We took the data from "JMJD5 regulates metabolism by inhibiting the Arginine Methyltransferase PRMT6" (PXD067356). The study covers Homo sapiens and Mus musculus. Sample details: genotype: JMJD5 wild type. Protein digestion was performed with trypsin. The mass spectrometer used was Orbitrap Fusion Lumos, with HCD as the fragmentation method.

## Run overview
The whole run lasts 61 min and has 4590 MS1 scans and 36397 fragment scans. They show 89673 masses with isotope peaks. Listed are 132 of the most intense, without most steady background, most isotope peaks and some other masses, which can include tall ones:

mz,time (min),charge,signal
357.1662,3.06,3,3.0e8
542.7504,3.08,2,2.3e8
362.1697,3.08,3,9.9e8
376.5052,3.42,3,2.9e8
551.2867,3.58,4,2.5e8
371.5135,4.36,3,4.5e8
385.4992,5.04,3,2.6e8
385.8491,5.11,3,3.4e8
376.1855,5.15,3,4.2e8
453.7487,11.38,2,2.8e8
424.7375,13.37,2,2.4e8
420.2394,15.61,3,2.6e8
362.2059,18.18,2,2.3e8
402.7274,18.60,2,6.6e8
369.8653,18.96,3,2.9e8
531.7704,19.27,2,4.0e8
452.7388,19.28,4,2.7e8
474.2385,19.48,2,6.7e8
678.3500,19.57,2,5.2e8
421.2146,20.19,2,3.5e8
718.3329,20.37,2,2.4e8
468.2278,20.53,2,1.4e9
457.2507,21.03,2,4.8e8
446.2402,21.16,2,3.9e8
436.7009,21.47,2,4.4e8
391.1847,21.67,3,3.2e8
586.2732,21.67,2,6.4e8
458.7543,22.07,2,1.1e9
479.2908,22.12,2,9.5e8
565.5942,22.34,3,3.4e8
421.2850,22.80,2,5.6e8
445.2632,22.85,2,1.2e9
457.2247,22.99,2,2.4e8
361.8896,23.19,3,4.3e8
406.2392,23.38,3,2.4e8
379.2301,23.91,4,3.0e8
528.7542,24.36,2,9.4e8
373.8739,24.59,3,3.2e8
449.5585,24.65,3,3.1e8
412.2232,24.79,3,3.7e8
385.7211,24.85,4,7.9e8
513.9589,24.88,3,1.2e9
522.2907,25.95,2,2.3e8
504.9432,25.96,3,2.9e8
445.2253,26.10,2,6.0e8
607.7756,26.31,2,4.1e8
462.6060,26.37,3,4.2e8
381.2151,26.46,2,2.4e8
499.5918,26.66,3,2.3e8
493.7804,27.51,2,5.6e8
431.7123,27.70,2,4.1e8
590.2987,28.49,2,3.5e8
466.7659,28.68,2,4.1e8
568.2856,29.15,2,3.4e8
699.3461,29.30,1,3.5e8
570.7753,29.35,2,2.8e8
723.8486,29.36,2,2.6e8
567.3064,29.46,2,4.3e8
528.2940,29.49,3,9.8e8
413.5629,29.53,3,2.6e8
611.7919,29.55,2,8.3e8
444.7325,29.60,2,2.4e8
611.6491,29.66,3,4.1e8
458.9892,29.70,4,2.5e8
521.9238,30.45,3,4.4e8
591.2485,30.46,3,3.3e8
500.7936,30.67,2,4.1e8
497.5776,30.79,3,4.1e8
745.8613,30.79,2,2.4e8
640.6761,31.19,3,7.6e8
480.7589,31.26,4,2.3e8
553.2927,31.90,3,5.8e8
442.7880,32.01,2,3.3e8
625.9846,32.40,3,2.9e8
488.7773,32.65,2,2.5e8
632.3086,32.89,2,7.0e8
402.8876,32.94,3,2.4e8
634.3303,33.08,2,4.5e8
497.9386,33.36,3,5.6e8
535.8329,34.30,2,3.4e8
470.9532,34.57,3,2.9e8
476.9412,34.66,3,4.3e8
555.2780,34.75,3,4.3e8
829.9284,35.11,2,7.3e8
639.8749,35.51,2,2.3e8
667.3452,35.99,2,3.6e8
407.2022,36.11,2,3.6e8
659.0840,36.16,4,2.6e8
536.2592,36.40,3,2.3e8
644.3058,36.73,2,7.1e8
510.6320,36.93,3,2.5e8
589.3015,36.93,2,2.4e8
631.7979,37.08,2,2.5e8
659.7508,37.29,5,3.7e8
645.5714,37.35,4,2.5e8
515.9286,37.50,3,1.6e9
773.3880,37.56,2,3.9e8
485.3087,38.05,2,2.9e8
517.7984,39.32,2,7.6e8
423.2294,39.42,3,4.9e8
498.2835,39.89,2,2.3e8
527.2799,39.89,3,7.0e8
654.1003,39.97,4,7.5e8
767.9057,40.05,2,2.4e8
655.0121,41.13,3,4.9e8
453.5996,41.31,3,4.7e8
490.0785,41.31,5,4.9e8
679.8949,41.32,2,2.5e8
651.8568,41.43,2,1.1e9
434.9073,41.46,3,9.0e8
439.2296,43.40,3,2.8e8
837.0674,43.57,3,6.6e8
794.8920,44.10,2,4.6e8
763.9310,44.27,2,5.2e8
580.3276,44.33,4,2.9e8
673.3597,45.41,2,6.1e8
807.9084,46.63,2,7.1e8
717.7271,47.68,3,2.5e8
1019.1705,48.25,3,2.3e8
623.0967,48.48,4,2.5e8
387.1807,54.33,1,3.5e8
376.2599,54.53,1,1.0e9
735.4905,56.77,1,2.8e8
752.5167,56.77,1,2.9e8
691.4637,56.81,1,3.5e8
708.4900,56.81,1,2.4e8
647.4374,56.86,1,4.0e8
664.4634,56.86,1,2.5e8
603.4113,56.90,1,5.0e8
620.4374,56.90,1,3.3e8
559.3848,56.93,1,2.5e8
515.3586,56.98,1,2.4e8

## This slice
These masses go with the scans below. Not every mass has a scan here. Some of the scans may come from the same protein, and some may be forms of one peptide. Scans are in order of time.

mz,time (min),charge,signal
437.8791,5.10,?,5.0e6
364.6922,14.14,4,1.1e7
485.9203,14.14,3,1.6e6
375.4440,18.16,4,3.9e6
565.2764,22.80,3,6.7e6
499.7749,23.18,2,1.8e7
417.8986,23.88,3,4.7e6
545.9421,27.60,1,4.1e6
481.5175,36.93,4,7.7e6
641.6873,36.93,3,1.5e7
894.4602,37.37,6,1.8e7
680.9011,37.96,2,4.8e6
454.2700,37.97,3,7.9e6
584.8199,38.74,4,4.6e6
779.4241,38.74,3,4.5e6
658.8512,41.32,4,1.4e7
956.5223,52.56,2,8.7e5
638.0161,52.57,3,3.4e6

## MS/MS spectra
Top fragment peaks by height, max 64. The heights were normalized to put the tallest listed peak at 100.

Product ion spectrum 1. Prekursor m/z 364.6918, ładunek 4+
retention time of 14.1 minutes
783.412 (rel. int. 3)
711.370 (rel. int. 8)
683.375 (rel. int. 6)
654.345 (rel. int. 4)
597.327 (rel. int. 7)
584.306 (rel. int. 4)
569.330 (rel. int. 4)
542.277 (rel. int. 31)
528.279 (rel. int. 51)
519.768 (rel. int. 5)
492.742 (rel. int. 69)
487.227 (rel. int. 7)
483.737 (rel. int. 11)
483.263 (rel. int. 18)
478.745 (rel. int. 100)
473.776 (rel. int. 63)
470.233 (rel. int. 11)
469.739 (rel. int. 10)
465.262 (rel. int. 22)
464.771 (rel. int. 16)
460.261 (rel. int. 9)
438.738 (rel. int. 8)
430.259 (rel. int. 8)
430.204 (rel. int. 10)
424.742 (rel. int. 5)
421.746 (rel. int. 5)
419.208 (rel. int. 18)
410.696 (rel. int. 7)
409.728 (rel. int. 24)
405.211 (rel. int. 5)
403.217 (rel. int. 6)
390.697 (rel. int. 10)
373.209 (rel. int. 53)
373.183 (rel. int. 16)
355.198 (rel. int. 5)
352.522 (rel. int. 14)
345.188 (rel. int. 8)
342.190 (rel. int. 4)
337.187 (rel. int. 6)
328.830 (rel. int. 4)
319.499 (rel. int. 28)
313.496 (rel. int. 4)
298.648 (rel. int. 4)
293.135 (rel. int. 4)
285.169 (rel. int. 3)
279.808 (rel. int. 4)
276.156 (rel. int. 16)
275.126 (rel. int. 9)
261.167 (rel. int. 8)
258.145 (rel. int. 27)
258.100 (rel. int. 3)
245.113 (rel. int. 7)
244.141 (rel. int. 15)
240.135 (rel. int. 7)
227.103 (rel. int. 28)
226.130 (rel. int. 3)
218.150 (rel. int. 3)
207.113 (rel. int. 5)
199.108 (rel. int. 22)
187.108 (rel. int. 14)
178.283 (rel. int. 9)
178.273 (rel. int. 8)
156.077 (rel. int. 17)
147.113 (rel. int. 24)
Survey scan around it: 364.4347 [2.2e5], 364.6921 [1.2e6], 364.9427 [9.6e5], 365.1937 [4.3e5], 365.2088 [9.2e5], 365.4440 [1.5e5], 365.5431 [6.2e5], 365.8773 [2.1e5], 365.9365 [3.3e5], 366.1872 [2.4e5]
Fragment assignments:
* 147.113 = y1 +K
* 276.156 = y2 +E
* 373.209 = y3 +P
* 187.108 = y3²⁺
* 244.141 = b2 +RS
* 373.183 = b3 +E
* 430.204 = b4 +G
* 487.227 = b5 +G
* 390.697 = b7²⁺ +HR
* 419.208 = b8²⁺ +G
* 279.808 = b8³⁺
* 492.742 = b9²⁺ +F
* 328.830 = b9³⁺
* 542.277 = b10²⁺ +V
* 258.145 = y2-H2O
* 355.198 = y3-H2O
* 226.130 = b2-H2O
* 410.696 = b8-NH3²⁺
* 483.737 = b9-H2O²⁺
* 345.188 = a3
Suggested sequence: RSEGGHRGFVPEK
Conf.: 0.99
Protein: Thyroid hormone receptor-associated protein 3 (THRAP3, Q9Y2W1)

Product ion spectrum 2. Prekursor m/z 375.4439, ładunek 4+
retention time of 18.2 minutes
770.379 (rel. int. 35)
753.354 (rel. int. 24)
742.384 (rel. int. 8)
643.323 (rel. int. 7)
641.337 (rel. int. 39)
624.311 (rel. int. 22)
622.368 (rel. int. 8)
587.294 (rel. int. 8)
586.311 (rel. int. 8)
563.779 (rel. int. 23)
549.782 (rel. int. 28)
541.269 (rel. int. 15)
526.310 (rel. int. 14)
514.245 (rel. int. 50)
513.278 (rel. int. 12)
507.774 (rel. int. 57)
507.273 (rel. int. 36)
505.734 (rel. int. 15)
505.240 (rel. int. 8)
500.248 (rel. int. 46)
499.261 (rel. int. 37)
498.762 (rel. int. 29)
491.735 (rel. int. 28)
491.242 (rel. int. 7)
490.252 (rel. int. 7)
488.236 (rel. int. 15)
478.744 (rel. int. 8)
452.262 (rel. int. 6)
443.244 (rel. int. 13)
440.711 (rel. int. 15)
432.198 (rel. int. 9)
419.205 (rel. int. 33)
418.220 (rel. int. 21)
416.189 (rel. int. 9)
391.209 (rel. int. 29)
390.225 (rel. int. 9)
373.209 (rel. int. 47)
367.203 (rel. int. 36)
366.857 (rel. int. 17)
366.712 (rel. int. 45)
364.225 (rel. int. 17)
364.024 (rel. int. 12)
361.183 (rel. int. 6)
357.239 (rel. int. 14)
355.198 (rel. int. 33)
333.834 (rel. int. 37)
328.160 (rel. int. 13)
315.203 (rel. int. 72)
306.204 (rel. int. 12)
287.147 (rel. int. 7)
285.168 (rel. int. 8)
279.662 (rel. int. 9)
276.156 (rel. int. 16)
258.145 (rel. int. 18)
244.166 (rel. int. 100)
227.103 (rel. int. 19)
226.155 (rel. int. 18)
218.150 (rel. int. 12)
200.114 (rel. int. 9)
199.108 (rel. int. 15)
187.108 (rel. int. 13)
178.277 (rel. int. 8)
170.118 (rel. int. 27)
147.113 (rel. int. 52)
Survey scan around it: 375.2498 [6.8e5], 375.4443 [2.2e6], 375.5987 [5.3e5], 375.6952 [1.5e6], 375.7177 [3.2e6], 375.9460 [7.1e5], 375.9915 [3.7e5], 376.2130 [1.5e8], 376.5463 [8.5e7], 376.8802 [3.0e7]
Relative to scan 1, this peptide measures about 43.01 Da heavier. Recurring here: scan 1's y1, y2, y3 and y3²⁺. Shifted by that mass, divided by the ion's charge: scan 1's b2 to 287.147, b3 to 416.189, b8²⁺ to 440.711, b9²⁺ to 514.245, b10²⁺ to 563.779.
Fragment assignments:
* 147.113 = y1 +K
* 276.156 = y2 +E
* 373.209 = y3 +P
* 187.108 = y3²⁺
* 200.114 = b1 +(carb)-R
* 287.147 = b2 +S
* 416.189 = b3 +E
* 440.711 = b8²⁺
* 514.245 = b9²⁺ +F
* 563.779 = b10²⁺ +V
* 258.145 = y2-H2O
* 355.198 = y3-H2O
* 432.198 = b8-NH3²⁺
* 505.240 = b9-H2O²⁺
* 505.734 = b9-NH3²⁺
Suggested sequence: (carb)-RSEGGHRGFVPEK
Conf.: 0.80
Protein: Thyroid hormone receptor-associated protein 3 (THRAP3, Q9Y2W1), if the peptide is right

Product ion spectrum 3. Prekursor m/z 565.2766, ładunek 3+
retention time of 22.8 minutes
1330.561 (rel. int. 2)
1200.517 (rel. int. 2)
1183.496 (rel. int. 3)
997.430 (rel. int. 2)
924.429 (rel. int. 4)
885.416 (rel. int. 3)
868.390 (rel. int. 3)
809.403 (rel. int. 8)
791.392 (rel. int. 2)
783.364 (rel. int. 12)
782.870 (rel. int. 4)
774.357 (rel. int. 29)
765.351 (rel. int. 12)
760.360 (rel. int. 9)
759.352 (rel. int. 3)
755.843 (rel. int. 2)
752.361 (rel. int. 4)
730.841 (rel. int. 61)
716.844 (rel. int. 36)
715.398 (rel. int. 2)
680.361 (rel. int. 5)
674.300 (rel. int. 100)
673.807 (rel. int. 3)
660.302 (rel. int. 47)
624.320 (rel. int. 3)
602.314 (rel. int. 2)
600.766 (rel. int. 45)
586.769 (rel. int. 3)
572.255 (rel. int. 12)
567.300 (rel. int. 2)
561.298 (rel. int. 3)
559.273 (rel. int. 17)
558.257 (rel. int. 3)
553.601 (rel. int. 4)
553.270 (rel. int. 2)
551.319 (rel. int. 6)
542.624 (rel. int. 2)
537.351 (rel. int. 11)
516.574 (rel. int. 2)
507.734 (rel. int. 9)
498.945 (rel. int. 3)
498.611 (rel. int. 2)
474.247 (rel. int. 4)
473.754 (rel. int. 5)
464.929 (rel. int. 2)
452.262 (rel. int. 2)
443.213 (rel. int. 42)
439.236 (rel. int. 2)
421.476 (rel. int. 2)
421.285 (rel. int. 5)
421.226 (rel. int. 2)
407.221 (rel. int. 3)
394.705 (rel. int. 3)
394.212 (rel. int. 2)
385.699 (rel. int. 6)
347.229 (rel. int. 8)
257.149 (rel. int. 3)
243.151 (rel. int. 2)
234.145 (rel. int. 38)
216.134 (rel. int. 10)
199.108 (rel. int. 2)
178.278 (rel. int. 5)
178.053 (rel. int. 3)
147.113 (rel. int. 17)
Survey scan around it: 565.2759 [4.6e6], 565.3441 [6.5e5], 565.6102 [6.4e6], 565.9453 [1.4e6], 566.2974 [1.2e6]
Fragment assignments:
* 147.113 = y1 +K
* 234.145 = y2 +S
* 347.229 = y3 +L
* 551.319 = y5 +GF
* 680.361 = y6 +E
* 809.403 = y7 +E
* 924.429 = y8 +D
* 257.149 = b4²⁺
* 385.699 = b7²⁺ +AGE
* 885.416 = b8 +D
* 443.213 = b8²⁺
* 507.734 = b9²⁺ +E
* 572.255 = b10²⁺ +E
* 1200.517 = b11 +G
* 600.766 = b11²⁺
* 674.300 = b12²⁺ +F
* 730.841 = b13²⁺ +L
* 774.357 = b14²⁺ +S
* 216.134 = y2-H2O
* 791.392 = y7-H2O
* 567.300 = b5-NH3
* 624.320 = b6-NH3
* 868.390 = b8-NH3
* 997.430 = b9-NH3
* 1183.496 = b11-NH3
* 1330.561 = b12-NH3
* 765.351 = b14-H2O²⁺
* 559.273 = precursor-H2O³⁺
Suggested sequence: ARREAGEDEEGFLSK
Conf.: 0.99
Protein: DnaJ homolog subfamily A member 3, mitochondrial (DNAJA3, Q96EY1)

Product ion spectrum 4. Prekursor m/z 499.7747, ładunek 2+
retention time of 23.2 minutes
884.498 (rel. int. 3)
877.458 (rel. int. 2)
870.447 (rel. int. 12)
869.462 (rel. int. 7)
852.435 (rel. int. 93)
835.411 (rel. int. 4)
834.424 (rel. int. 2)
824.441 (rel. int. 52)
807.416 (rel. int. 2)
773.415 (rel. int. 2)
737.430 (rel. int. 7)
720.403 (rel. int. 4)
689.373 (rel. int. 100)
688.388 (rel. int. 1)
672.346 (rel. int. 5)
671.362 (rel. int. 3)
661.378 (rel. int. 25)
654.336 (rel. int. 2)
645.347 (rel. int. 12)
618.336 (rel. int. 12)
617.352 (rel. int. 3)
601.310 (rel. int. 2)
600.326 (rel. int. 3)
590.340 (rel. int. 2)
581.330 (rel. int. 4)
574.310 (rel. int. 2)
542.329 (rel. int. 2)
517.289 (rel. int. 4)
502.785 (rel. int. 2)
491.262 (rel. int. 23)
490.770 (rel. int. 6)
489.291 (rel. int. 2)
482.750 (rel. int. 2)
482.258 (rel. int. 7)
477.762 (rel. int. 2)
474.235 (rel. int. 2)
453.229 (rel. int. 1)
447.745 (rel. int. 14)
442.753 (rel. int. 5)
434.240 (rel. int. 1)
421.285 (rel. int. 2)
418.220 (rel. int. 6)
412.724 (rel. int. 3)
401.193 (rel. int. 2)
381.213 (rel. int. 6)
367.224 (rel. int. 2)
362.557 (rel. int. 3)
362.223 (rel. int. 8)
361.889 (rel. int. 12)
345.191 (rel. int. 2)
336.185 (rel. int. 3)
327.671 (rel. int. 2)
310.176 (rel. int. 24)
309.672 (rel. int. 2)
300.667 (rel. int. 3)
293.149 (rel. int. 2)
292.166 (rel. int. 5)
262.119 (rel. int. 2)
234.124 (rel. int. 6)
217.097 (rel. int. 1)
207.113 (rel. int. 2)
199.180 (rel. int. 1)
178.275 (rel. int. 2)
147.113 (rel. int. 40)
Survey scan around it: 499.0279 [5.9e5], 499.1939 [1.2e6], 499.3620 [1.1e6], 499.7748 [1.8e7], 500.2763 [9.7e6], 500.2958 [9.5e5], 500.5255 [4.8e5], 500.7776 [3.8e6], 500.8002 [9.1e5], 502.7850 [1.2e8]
Fragment assignments:
* 147.113 = y1 +K
* 310.176 = y2 +Y
* 381.213 = y3 +A
* 482.258 = y4 +T
* 581.330 = y5 +V
* 737.430 = y6 +R
* 884.498 = y7 +F
* 442.753 = y7²⁺
* 262.119 = b2 +NF
* 418.220 = b3 +R
* 517.289 = b4 +V
* 618.336 = b5 +T
* 309.672 = b5²⁺
* 689.373 = b6 +A
* 345.191 = b6²⁺
* 852.435 = b7 +Y
* 292.166 = y2-H2O
* 293.149 = y2-NH3
* 720.403 = y6-NH3
* 434.240 = y7-NH3²⁺
* 401.193 = b3-NH3
* 600.326 = b5-H2O
* 601.310 = b5-NH3
* 300.667 = b5-H2O²⁺
* 671.362 = b6-H2O
* 672.346 = b6-NH3
* 336.185 = b6-H2O²⁺
* 834.424 = b7-H2O
* 835.411 = b7-NH3
* 234.124 = a2
* 489.291 = a4
* 590.340 = a5
* 661.378 = a6
* 824.441 = a7
* 490.770 = precursor-H2O²⁺
* 491.262 = precursor-NH3²⁺
Suggested sequence: NFRVTAYK
Conf.: 0.99
Protein: Thyroid hormone receptor-associated protein 3 (THRAP3, Q9Y2W1)

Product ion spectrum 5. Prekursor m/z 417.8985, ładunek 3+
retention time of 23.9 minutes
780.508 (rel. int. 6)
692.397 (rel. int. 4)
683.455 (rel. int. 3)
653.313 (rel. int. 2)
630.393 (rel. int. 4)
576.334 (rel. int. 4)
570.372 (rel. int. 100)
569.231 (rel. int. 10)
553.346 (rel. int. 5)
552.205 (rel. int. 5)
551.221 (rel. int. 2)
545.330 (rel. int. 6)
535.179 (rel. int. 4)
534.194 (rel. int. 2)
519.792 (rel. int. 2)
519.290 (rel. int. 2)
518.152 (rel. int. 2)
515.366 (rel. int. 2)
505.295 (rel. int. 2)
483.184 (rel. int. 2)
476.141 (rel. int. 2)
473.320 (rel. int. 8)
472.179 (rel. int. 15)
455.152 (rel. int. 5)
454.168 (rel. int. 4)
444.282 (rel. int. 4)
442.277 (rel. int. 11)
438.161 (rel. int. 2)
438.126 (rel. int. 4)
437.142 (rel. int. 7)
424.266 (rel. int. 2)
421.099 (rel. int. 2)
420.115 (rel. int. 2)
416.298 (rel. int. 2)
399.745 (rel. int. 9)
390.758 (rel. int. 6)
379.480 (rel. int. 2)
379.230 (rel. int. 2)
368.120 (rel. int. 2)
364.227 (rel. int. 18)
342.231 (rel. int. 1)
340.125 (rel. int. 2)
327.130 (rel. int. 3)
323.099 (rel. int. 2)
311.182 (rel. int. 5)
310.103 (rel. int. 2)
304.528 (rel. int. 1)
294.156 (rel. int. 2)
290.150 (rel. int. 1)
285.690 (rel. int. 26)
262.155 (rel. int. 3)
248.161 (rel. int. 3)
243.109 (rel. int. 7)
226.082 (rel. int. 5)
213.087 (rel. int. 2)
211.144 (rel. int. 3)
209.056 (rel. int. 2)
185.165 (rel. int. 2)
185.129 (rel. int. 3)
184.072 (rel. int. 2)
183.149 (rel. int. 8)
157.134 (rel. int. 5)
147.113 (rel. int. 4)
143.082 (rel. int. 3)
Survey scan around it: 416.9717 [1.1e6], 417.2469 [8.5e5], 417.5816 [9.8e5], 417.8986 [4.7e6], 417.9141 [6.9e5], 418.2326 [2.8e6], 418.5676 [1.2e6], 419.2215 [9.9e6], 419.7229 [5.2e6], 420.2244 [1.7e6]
Fragment assignments:
* 147.113 = y1 +K
* 416.298 = y3 +RI
* 473.320 = y4 +G
* 570.372 = y5 +P
* 285.690 = y5²⁺
* 683.455 = y6 +L
* 342.231 = y6²⁺
* 780.508 = y7 +P
* 390.758 = y7²⁺
* 505.295 = y9²⁺ +ND
* 243.109 = b2 +NQ
* 472.179 = b4 +ND
* 569.231 = b5 +P
* 553.346 = y5-NH3
* 226.082 = b2-NH3
* 340.125 = b3-NH3
* 454.168 = b4-H2O
* 455.152 = b4-NH3
* 551.221 = b5-H2O
* 552.205 = b5-NH3
* 183.149 = int. PL-CO
* 211.144 = int. PL
* 213.087 = int. DP
* 311.182 = int. PGR
* 327.130 = int. NDP
* 424.266 = int. LPGR
Suggested sequence: NQNDPLPGRIK
Conf.: 0.99
Protein: Cold shock domain-containing protein E1 (CSDE1, O75534)

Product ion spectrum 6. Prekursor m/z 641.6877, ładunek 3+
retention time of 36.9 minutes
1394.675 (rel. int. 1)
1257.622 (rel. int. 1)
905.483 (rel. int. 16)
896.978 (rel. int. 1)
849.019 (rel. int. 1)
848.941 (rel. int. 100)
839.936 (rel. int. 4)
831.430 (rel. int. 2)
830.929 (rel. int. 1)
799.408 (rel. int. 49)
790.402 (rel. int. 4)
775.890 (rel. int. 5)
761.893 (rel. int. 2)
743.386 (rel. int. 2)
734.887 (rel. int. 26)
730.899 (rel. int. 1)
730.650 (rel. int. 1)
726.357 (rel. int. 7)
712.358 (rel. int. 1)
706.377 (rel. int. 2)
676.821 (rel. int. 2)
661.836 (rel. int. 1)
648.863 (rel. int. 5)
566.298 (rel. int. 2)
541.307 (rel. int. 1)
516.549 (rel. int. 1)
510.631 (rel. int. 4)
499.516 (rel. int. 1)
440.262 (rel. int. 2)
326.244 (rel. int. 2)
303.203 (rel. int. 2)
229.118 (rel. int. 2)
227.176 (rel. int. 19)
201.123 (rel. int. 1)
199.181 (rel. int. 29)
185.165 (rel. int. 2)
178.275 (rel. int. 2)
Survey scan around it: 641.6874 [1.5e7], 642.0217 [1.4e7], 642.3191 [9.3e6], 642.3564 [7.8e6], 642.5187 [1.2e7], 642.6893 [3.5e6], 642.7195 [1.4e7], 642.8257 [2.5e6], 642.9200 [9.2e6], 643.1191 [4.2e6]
Fragment assignments:
* 303.203 = y3 +GVK
* 440.262 = y4 +H
* 541.307 = y5 +T
* 743.386 = y7 +MA
* 648.863 = y12²⁺
* 706.377 = y13²⁺ +D
* 734.887 = y14²⁺ +G
* 799.408 = y15²⁺ +E
* 848.941 = y16²⁺ +V
* 566.298 = y16³⁺
* 905.483 = y17²⁺ +L
* 227.176 = b2 +LL
* 326.244 = b3 +V
* 726.357 = y7-NH3
* 790.402 = y15-H2O²⁺
* 839.936 = y16-H2O²⁺
* 896.978 = y17-NH3²⁺
* 830.929 = b16-NH3²⁺
* 199.181 = a2
* 201.123 = int. VE-CO
* 229.118 = int. VE
* 831.430 = b16-NH3²⁺ M+1
Suggested sequence: LLVEGDNLRAVMATHGVK
Conf.: 0.99
Protein: DNA-directed RNA polymerase III subunit RPC1 (POLR3A, O14802)

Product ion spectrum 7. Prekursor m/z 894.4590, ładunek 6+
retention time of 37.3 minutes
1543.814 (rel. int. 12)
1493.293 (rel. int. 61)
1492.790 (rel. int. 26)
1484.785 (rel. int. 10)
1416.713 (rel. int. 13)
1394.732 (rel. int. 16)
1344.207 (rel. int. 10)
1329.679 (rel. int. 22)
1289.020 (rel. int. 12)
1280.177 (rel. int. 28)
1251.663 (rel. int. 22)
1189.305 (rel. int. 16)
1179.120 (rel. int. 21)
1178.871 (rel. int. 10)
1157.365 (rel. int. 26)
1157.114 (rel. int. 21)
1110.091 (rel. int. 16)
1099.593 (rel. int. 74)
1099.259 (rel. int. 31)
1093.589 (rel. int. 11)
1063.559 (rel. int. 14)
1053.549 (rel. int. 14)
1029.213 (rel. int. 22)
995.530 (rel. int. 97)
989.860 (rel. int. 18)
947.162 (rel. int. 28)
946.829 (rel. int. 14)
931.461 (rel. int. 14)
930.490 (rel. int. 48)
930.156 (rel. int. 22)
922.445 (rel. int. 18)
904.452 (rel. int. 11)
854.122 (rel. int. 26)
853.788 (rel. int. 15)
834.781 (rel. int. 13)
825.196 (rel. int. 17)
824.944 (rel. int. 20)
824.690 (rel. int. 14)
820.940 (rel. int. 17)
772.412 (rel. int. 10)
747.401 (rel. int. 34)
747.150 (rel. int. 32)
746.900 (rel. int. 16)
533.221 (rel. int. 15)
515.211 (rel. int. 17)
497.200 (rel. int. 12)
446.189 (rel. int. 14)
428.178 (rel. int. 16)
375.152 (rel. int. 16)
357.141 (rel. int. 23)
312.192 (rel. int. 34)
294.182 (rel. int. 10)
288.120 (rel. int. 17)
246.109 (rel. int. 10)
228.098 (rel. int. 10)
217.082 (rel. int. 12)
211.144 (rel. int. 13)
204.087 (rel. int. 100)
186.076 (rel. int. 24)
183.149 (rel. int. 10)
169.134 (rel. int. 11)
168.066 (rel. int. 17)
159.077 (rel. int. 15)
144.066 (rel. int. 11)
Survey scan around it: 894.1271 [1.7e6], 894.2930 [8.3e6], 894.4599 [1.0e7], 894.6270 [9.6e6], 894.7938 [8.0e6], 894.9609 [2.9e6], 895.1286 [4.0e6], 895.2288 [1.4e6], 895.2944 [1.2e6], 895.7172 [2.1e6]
Fragment assignments: no assignments
Suggested sequence: unidentified

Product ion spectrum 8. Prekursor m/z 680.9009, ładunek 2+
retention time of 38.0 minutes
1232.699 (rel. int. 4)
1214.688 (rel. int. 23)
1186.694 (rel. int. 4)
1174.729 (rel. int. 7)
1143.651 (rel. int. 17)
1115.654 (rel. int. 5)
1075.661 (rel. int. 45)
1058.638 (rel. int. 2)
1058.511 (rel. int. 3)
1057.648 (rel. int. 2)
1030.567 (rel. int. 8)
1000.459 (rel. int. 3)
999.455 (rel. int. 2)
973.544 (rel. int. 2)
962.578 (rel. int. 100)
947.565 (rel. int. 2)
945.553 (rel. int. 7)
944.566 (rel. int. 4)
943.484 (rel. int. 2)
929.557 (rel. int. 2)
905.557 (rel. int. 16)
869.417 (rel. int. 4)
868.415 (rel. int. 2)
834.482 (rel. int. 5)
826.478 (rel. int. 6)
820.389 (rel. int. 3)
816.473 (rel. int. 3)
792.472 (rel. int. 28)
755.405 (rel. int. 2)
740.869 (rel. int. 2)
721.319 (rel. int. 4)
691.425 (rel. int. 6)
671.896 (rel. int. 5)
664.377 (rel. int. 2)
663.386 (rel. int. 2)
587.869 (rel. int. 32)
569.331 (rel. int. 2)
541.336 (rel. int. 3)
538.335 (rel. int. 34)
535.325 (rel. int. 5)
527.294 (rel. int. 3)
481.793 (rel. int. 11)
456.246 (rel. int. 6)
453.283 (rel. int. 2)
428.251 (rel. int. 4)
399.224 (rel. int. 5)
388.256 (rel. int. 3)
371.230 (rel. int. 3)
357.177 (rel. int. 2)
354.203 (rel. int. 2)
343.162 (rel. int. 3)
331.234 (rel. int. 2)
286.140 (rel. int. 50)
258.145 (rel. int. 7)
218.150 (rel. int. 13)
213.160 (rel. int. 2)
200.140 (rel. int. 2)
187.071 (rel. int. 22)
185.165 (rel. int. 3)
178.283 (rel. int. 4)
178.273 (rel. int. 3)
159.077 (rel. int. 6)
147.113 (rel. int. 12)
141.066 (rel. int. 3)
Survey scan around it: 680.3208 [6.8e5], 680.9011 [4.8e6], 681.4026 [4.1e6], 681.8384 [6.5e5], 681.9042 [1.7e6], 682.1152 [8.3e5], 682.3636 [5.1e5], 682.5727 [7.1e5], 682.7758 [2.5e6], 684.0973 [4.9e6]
Fragment assignments:
* 147.113 = y1 +K
* 218.150 = y2 +A
* 331.234 = y3 +L
* 388.256 = y4 +G
* 535.325 = y5 +F
* 691.425 = y6 +R
* 792.472 = y7 +T
* 905.557 = y8 +I
* 453.283 = y8²⁺
* 962.578 = y9 +G
* 481.793 = y9²⁺
* 1075.661 = y10 +L
* 538.335 = y10²⁺
* 1174.729 = y11 +V
* 587.869 = y11²⁺
* 187.071 = b2 +GE
* 286.140 = b3 +V
* 399.224 = b4 +L
* 456.246 = b5 +G
* 569.331 = b6 +I
* 826.478 = b8 +TR
* 973.544 = b9 +F
* 1030.567 = b10 +G
* 1143.651 = b11 +L
* 1214.688 = b12 +A
* 200.140 = y2-H2O
* 371.230 = y4-NH3
* 944.566 = y9-H2O
* 945.553 = y9-NH3
* 1057.648 = y10-H2O
* 1058.638 = y10-NH3
* 159.077 = a2
* 258.145 = a3
* 428.251 = a5
* 541.336 = a6
* 1115.654 = a11
* 1186.694 = a12
* 671.896 = precursor-H2O²⁺
* 185.165 = int. VL-CO
* 213.160 = int. VL
Suggested sequence: GEVLGITRFGLAK
Conf.: 0.99
Protein: DNA-directed RNA polymerase III subunit RPC1 (POLR3A, O14802)

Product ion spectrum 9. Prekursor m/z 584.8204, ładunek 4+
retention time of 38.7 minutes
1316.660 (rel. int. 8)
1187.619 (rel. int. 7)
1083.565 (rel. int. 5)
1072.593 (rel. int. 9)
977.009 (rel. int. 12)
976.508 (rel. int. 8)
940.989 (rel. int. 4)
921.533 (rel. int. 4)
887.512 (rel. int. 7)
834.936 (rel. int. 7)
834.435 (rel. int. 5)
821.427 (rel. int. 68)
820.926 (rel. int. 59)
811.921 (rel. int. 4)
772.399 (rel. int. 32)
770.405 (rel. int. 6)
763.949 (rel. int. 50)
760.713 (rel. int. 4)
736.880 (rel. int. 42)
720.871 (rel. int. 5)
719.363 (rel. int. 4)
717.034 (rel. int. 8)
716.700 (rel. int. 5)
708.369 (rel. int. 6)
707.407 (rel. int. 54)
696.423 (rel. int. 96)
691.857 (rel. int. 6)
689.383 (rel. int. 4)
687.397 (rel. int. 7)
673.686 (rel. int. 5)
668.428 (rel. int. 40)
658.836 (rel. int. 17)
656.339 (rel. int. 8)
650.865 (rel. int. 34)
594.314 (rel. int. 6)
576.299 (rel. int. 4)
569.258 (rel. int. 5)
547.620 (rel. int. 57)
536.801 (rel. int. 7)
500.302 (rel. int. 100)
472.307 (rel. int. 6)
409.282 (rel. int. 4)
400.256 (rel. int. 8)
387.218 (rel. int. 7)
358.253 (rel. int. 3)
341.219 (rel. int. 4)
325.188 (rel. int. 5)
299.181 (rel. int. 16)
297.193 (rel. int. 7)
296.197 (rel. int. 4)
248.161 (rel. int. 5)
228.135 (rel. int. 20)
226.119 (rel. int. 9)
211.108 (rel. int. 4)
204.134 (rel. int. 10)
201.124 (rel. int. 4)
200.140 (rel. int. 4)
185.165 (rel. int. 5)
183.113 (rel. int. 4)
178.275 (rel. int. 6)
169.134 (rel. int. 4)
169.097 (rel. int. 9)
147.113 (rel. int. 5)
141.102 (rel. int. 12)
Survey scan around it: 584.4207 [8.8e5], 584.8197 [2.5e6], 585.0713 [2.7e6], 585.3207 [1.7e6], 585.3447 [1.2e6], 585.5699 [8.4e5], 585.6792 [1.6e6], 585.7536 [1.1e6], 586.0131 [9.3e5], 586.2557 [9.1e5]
Fragment assignments:
* 147.113 = y1 +K
* 204.134 = y2 +G
* 400.256 = y4 +PV
* 687.397 = y6 +RM
* 887.512 = y8 +TV
* 1072.593 = y10 +GQ
* 536.801 = y10²⁺
* 1187.619 = y11 +D
* 594.314 = y11²⁺
* 1316.660 = y12 +E
* 658.836 = y12²⁺
* 708.369 = y13²⁺ +V
* 736.880 = y14²⁺ +G
* 772.399 = y15²⁺ +A
* 820.926 = y16²⁺ +P
* 547.620 = y16³⁺
* 387.218 = b3 +RVM
* 500.302 = b4 +I
* 299.181 = b5²⁺ +P
* 696.423 = b6 +V
* 921.533 = b9 +PAG
* 811.921 = y16-H2O²⁺
* 472.307 = a4
* 668.428 = a6
* 141.102 = int. PA-CO
* 169.097 = int. PA
* 183.113 = int. TV-H2O
* 201.124 = int. TV
* 226.119 = int. PAG
* 228.135 = int. AGV
* 325.188 = int. VPAG
* 569.258 = int. PAGVED
* 821.427 = y16²⁺ M+1
Suggested sequence: RVMIPVPAGVEDGQTVRMPVGK
Conf.: 0.99
Protein: DnaJ homolog subfamily A member 3, mitochondrial (DNAJA3, Q96EY1)

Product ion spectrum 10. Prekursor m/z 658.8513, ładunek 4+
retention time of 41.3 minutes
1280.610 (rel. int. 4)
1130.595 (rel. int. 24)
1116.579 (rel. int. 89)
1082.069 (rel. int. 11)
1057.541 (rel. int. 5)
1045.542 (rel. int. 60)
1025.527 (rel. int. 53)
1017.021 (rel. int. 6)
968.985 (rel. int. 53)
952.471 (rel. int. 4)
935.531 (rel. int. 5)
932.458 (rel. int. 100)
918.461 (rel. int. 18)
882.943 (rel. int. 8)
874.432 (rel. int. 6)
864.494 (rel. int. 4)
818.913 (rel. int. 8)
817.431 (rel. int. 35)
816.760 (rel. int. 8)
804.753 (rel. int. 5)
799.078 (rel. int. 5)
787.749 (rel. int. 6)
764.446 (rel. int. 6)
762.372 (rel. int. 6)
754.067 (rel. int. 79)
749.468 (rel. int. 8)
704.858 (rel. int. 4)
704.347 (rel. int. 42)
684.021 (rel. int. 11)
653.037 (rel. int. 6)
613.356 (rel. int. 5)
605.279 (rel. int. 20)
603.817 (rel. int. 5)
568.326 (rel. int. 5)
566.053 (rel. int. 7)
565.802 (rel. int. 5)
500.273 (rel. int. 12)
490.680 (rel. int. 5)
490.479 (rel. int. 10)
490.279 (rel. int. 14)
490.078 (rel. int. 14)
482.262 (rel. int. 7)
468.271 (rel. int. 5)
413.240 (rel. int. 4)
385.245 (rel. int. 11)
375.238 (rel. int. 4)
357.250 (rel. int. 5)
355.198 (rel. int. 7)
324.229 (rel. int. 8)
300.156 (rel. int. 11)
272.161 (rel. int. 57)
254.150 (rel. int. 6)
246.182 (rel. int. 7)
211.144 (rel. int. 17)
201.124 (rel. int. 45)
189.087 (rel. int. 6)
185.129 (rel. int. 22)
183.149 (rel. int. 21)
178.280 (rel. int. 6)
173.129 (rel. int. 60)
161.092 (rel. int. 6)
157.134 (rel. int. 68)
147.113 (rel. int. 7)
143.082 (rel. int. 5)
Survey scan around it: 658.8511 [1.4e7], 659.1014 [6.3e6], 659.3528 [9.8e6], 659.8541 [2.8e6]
Fragment assignments:
* 147.113 = y1 +K
* 246.182 = y2 +V
* 749.468 = y6
* 375.238 = y6²⁺
* 864.494 = y7 +D
* 935.531 = y8 +A
* 468.271 = y8²⁺
* 1280.610 = y11 +DDD
* 704.858 = y12²⁺ +K
* 762.372 = y13²⁺ +D
* 818.913 = y14²⁺ +L
* 882.943 = y15²⁺ +Q
* 918.461 = y16²⁺ +A
* 968.985 = y17²⁺ +T
* 1025.527 = y18²⁺ +I
* 684.021 = y18³⁺
* 1082.069 = y19²⁺ +I
* 1130.595 = y20²⁺ +P
* 754.067 = y20³⁺
* 787.749 = y21³⁺ +T
* 816.760 = y22³⁺ +S
* 185.129 = b2 +AI
* 272.161 = b3 +S
* 874.432 = y15-NH3²⁺
* 1017.021 = y18-NH3²⁺
* 254.150 = b3-H2O
* 355.198 = b4-H2O
* 157.134 = a2
* 161.092 = int. ST-CO
* 183.149 = int. PI-CO
* 189.087 = int. ST
* 211.144 = int. PI
* 324.229 = int. PII
Suggested sequence: AISTPIITAQLDKDDDADYARLVK
Conf.: 0.99
Protein: DNA-directed RNA polymerase III subunit RPC1 (POLR3A, O14802)
Probably mixed in: SLALDIVDEDVK (2+), giving b2 201.124, b4 385.245, b5 500.273, y5 605.279, b6 613.356, y6 704.347, y7 817.431, y8 932.458, y9 1045.542, y10 1116.579

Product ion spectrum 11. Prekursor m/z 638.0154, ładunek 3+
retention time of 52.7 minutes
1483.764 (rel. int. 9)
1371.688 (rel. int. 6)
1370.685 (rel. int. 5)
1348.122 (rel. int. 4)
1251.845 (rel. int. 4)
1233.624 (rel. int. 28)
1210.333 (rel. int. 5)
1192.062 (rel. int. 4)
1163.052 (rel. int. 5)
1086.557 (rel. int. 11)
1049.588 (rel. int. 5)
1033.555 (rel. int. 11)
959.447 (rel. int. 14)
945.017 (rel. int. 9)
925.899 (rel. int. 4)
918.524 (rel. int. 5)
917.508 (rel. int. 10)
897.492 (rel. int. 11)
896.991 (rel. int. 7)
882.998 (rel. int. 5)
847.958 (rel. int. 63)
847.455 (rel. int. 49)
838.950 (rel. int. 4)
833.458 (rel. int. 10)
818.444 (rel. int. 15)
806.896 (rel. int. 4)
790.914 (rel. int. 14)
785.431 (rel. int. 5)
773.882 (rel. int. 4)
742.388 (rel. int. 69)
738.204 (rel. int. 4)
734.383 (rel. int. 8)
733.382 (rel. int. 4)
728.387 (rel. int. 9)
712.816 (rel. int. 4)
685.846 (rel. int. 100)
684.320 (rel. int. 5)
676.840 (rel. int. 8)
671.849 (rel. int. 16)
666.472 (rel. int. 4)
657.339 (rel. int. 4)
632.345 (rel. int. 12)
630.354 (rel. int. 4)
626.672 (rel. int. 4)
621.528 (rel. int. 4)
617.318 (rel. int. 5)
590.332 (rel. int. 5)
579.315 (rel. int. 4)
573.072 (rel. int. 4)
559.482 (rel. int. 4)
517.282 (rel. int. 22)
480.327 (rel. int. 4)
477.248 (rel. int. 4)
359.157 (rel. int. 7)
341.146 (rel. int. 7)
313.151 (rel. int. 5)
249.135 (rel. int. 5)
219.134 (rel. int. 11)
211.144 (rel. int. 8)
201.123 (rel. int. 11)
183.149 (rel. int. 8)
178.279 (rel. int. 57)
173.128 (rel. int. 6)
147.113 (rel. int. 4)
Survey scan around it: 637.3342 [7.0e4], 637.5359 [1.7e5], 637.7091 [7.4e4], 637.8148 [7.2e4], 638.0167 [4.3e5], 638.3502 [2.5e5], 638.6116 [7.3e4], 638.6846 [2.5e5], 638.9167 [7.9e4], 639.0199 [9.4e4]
Fragment assignments:
* 219.134 = y2 +VT
* 480.327 = b4
* 1086.557 = b9
* 1233.624 = b10 +F
* 617.318 = b10²⁺
* 1370.685 = b11 +H
* 685.846 = b11²⁺
* 1483.764 = b12 +I
* 742.388 = b12²⁺
* 790.914 = b13²⁺ +P
* 847.455 = b14²⁺ +L
* 896.991 = b15²⁺ +V
* 201.123 = y2-H2O
* 676.840 = b11-H2O²⁺
* 733.382 = b12-H2O²⁺
* 838.950 = b14-NH3²⁺
* 632.345 = precursor-NH3³⁺
* 183.149 = int. PL-CO
* 211.144 = int. PL
* 847.958 = b14²⁺ M+1
* 897.492 = b15²⁺ M+1
* 1371.688 = b11 M+1
Suggested sequence: RPLIFDTNEFHIPLVT
Conf.: 0.99
Protein: DNA-directed RNA polymerase III subunit RPC1 (POLR3A, O14802)

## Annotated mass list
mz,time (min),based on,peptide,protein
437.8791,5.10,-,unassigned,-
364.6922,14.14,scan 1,RSEGGHRGFVPEK,THRAP3
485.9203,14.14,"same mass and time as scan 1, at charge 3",RSEGGHRGFVPEK,THRAP3
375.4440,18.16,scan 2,(carb)-RSEGGHRGFVPEK (uncertain),"THRAP3, if the peptide is right"
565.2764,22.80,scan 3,ARREAGEDEEGFLSK,DNAJA3
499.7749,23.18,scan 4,NFRVTAYK,THRAP3
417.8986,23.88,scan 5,NQNDPLPGRIK,CSDE1
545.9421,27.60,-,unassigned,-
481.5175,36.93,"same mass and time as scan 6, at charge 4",LLVEGDNLRAVMATHGVK,POLR3A
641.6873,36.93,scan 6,LLVEGDNLRAVMATHGVK,POLR3A
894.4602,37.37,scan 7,unassigned,-
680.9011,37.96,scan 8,GEVLGITRFGLAK,POLR3A
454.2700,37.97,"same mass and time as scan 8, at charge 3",GEVLGITRFGLAK,POLR3A
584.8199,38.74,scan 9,RVMIPVPAGVEDGQTVRMPVGK,DNAJA3
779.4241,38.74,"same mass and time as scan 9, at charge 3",RVMIPVPAGVEDGQTVRMPVGK,DNAJA3
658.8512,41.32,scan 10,AISTPIITAQLDKDDDADYARLVK,POLR3A
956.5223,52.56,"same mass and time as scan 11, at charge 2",RPLIFDTNEFHIPLVT,POLR3A
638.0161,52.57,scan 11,RPLIFDTNEFHIPLVT,POLR3A

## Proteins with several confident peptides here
- Scans 1 and 4: 2 peptides of Thyroid hormone receptor-associated protein 3 (THRAP3, Q9Y2W1). These scans cover residues 507-527 of its 955 residues. Scan 2 may belong here too.
- Scans 3 and 9: 2 peptides of DnaJ homolog subfamily A member 3, mitochondrial (DNAJA3, Q96EY1). These scans cover residues 303-324 and 459-473 of its 480 residues.
- Scans 6, 8, 10 and 11: 4 peptides of DNA-directed RNA polymerase III subunit RPC1 (POLR3A, O14802). These scans cover residues 1079-1102, 1225-1242, 1298-1310 and 1375-1390 of its 1390 residues.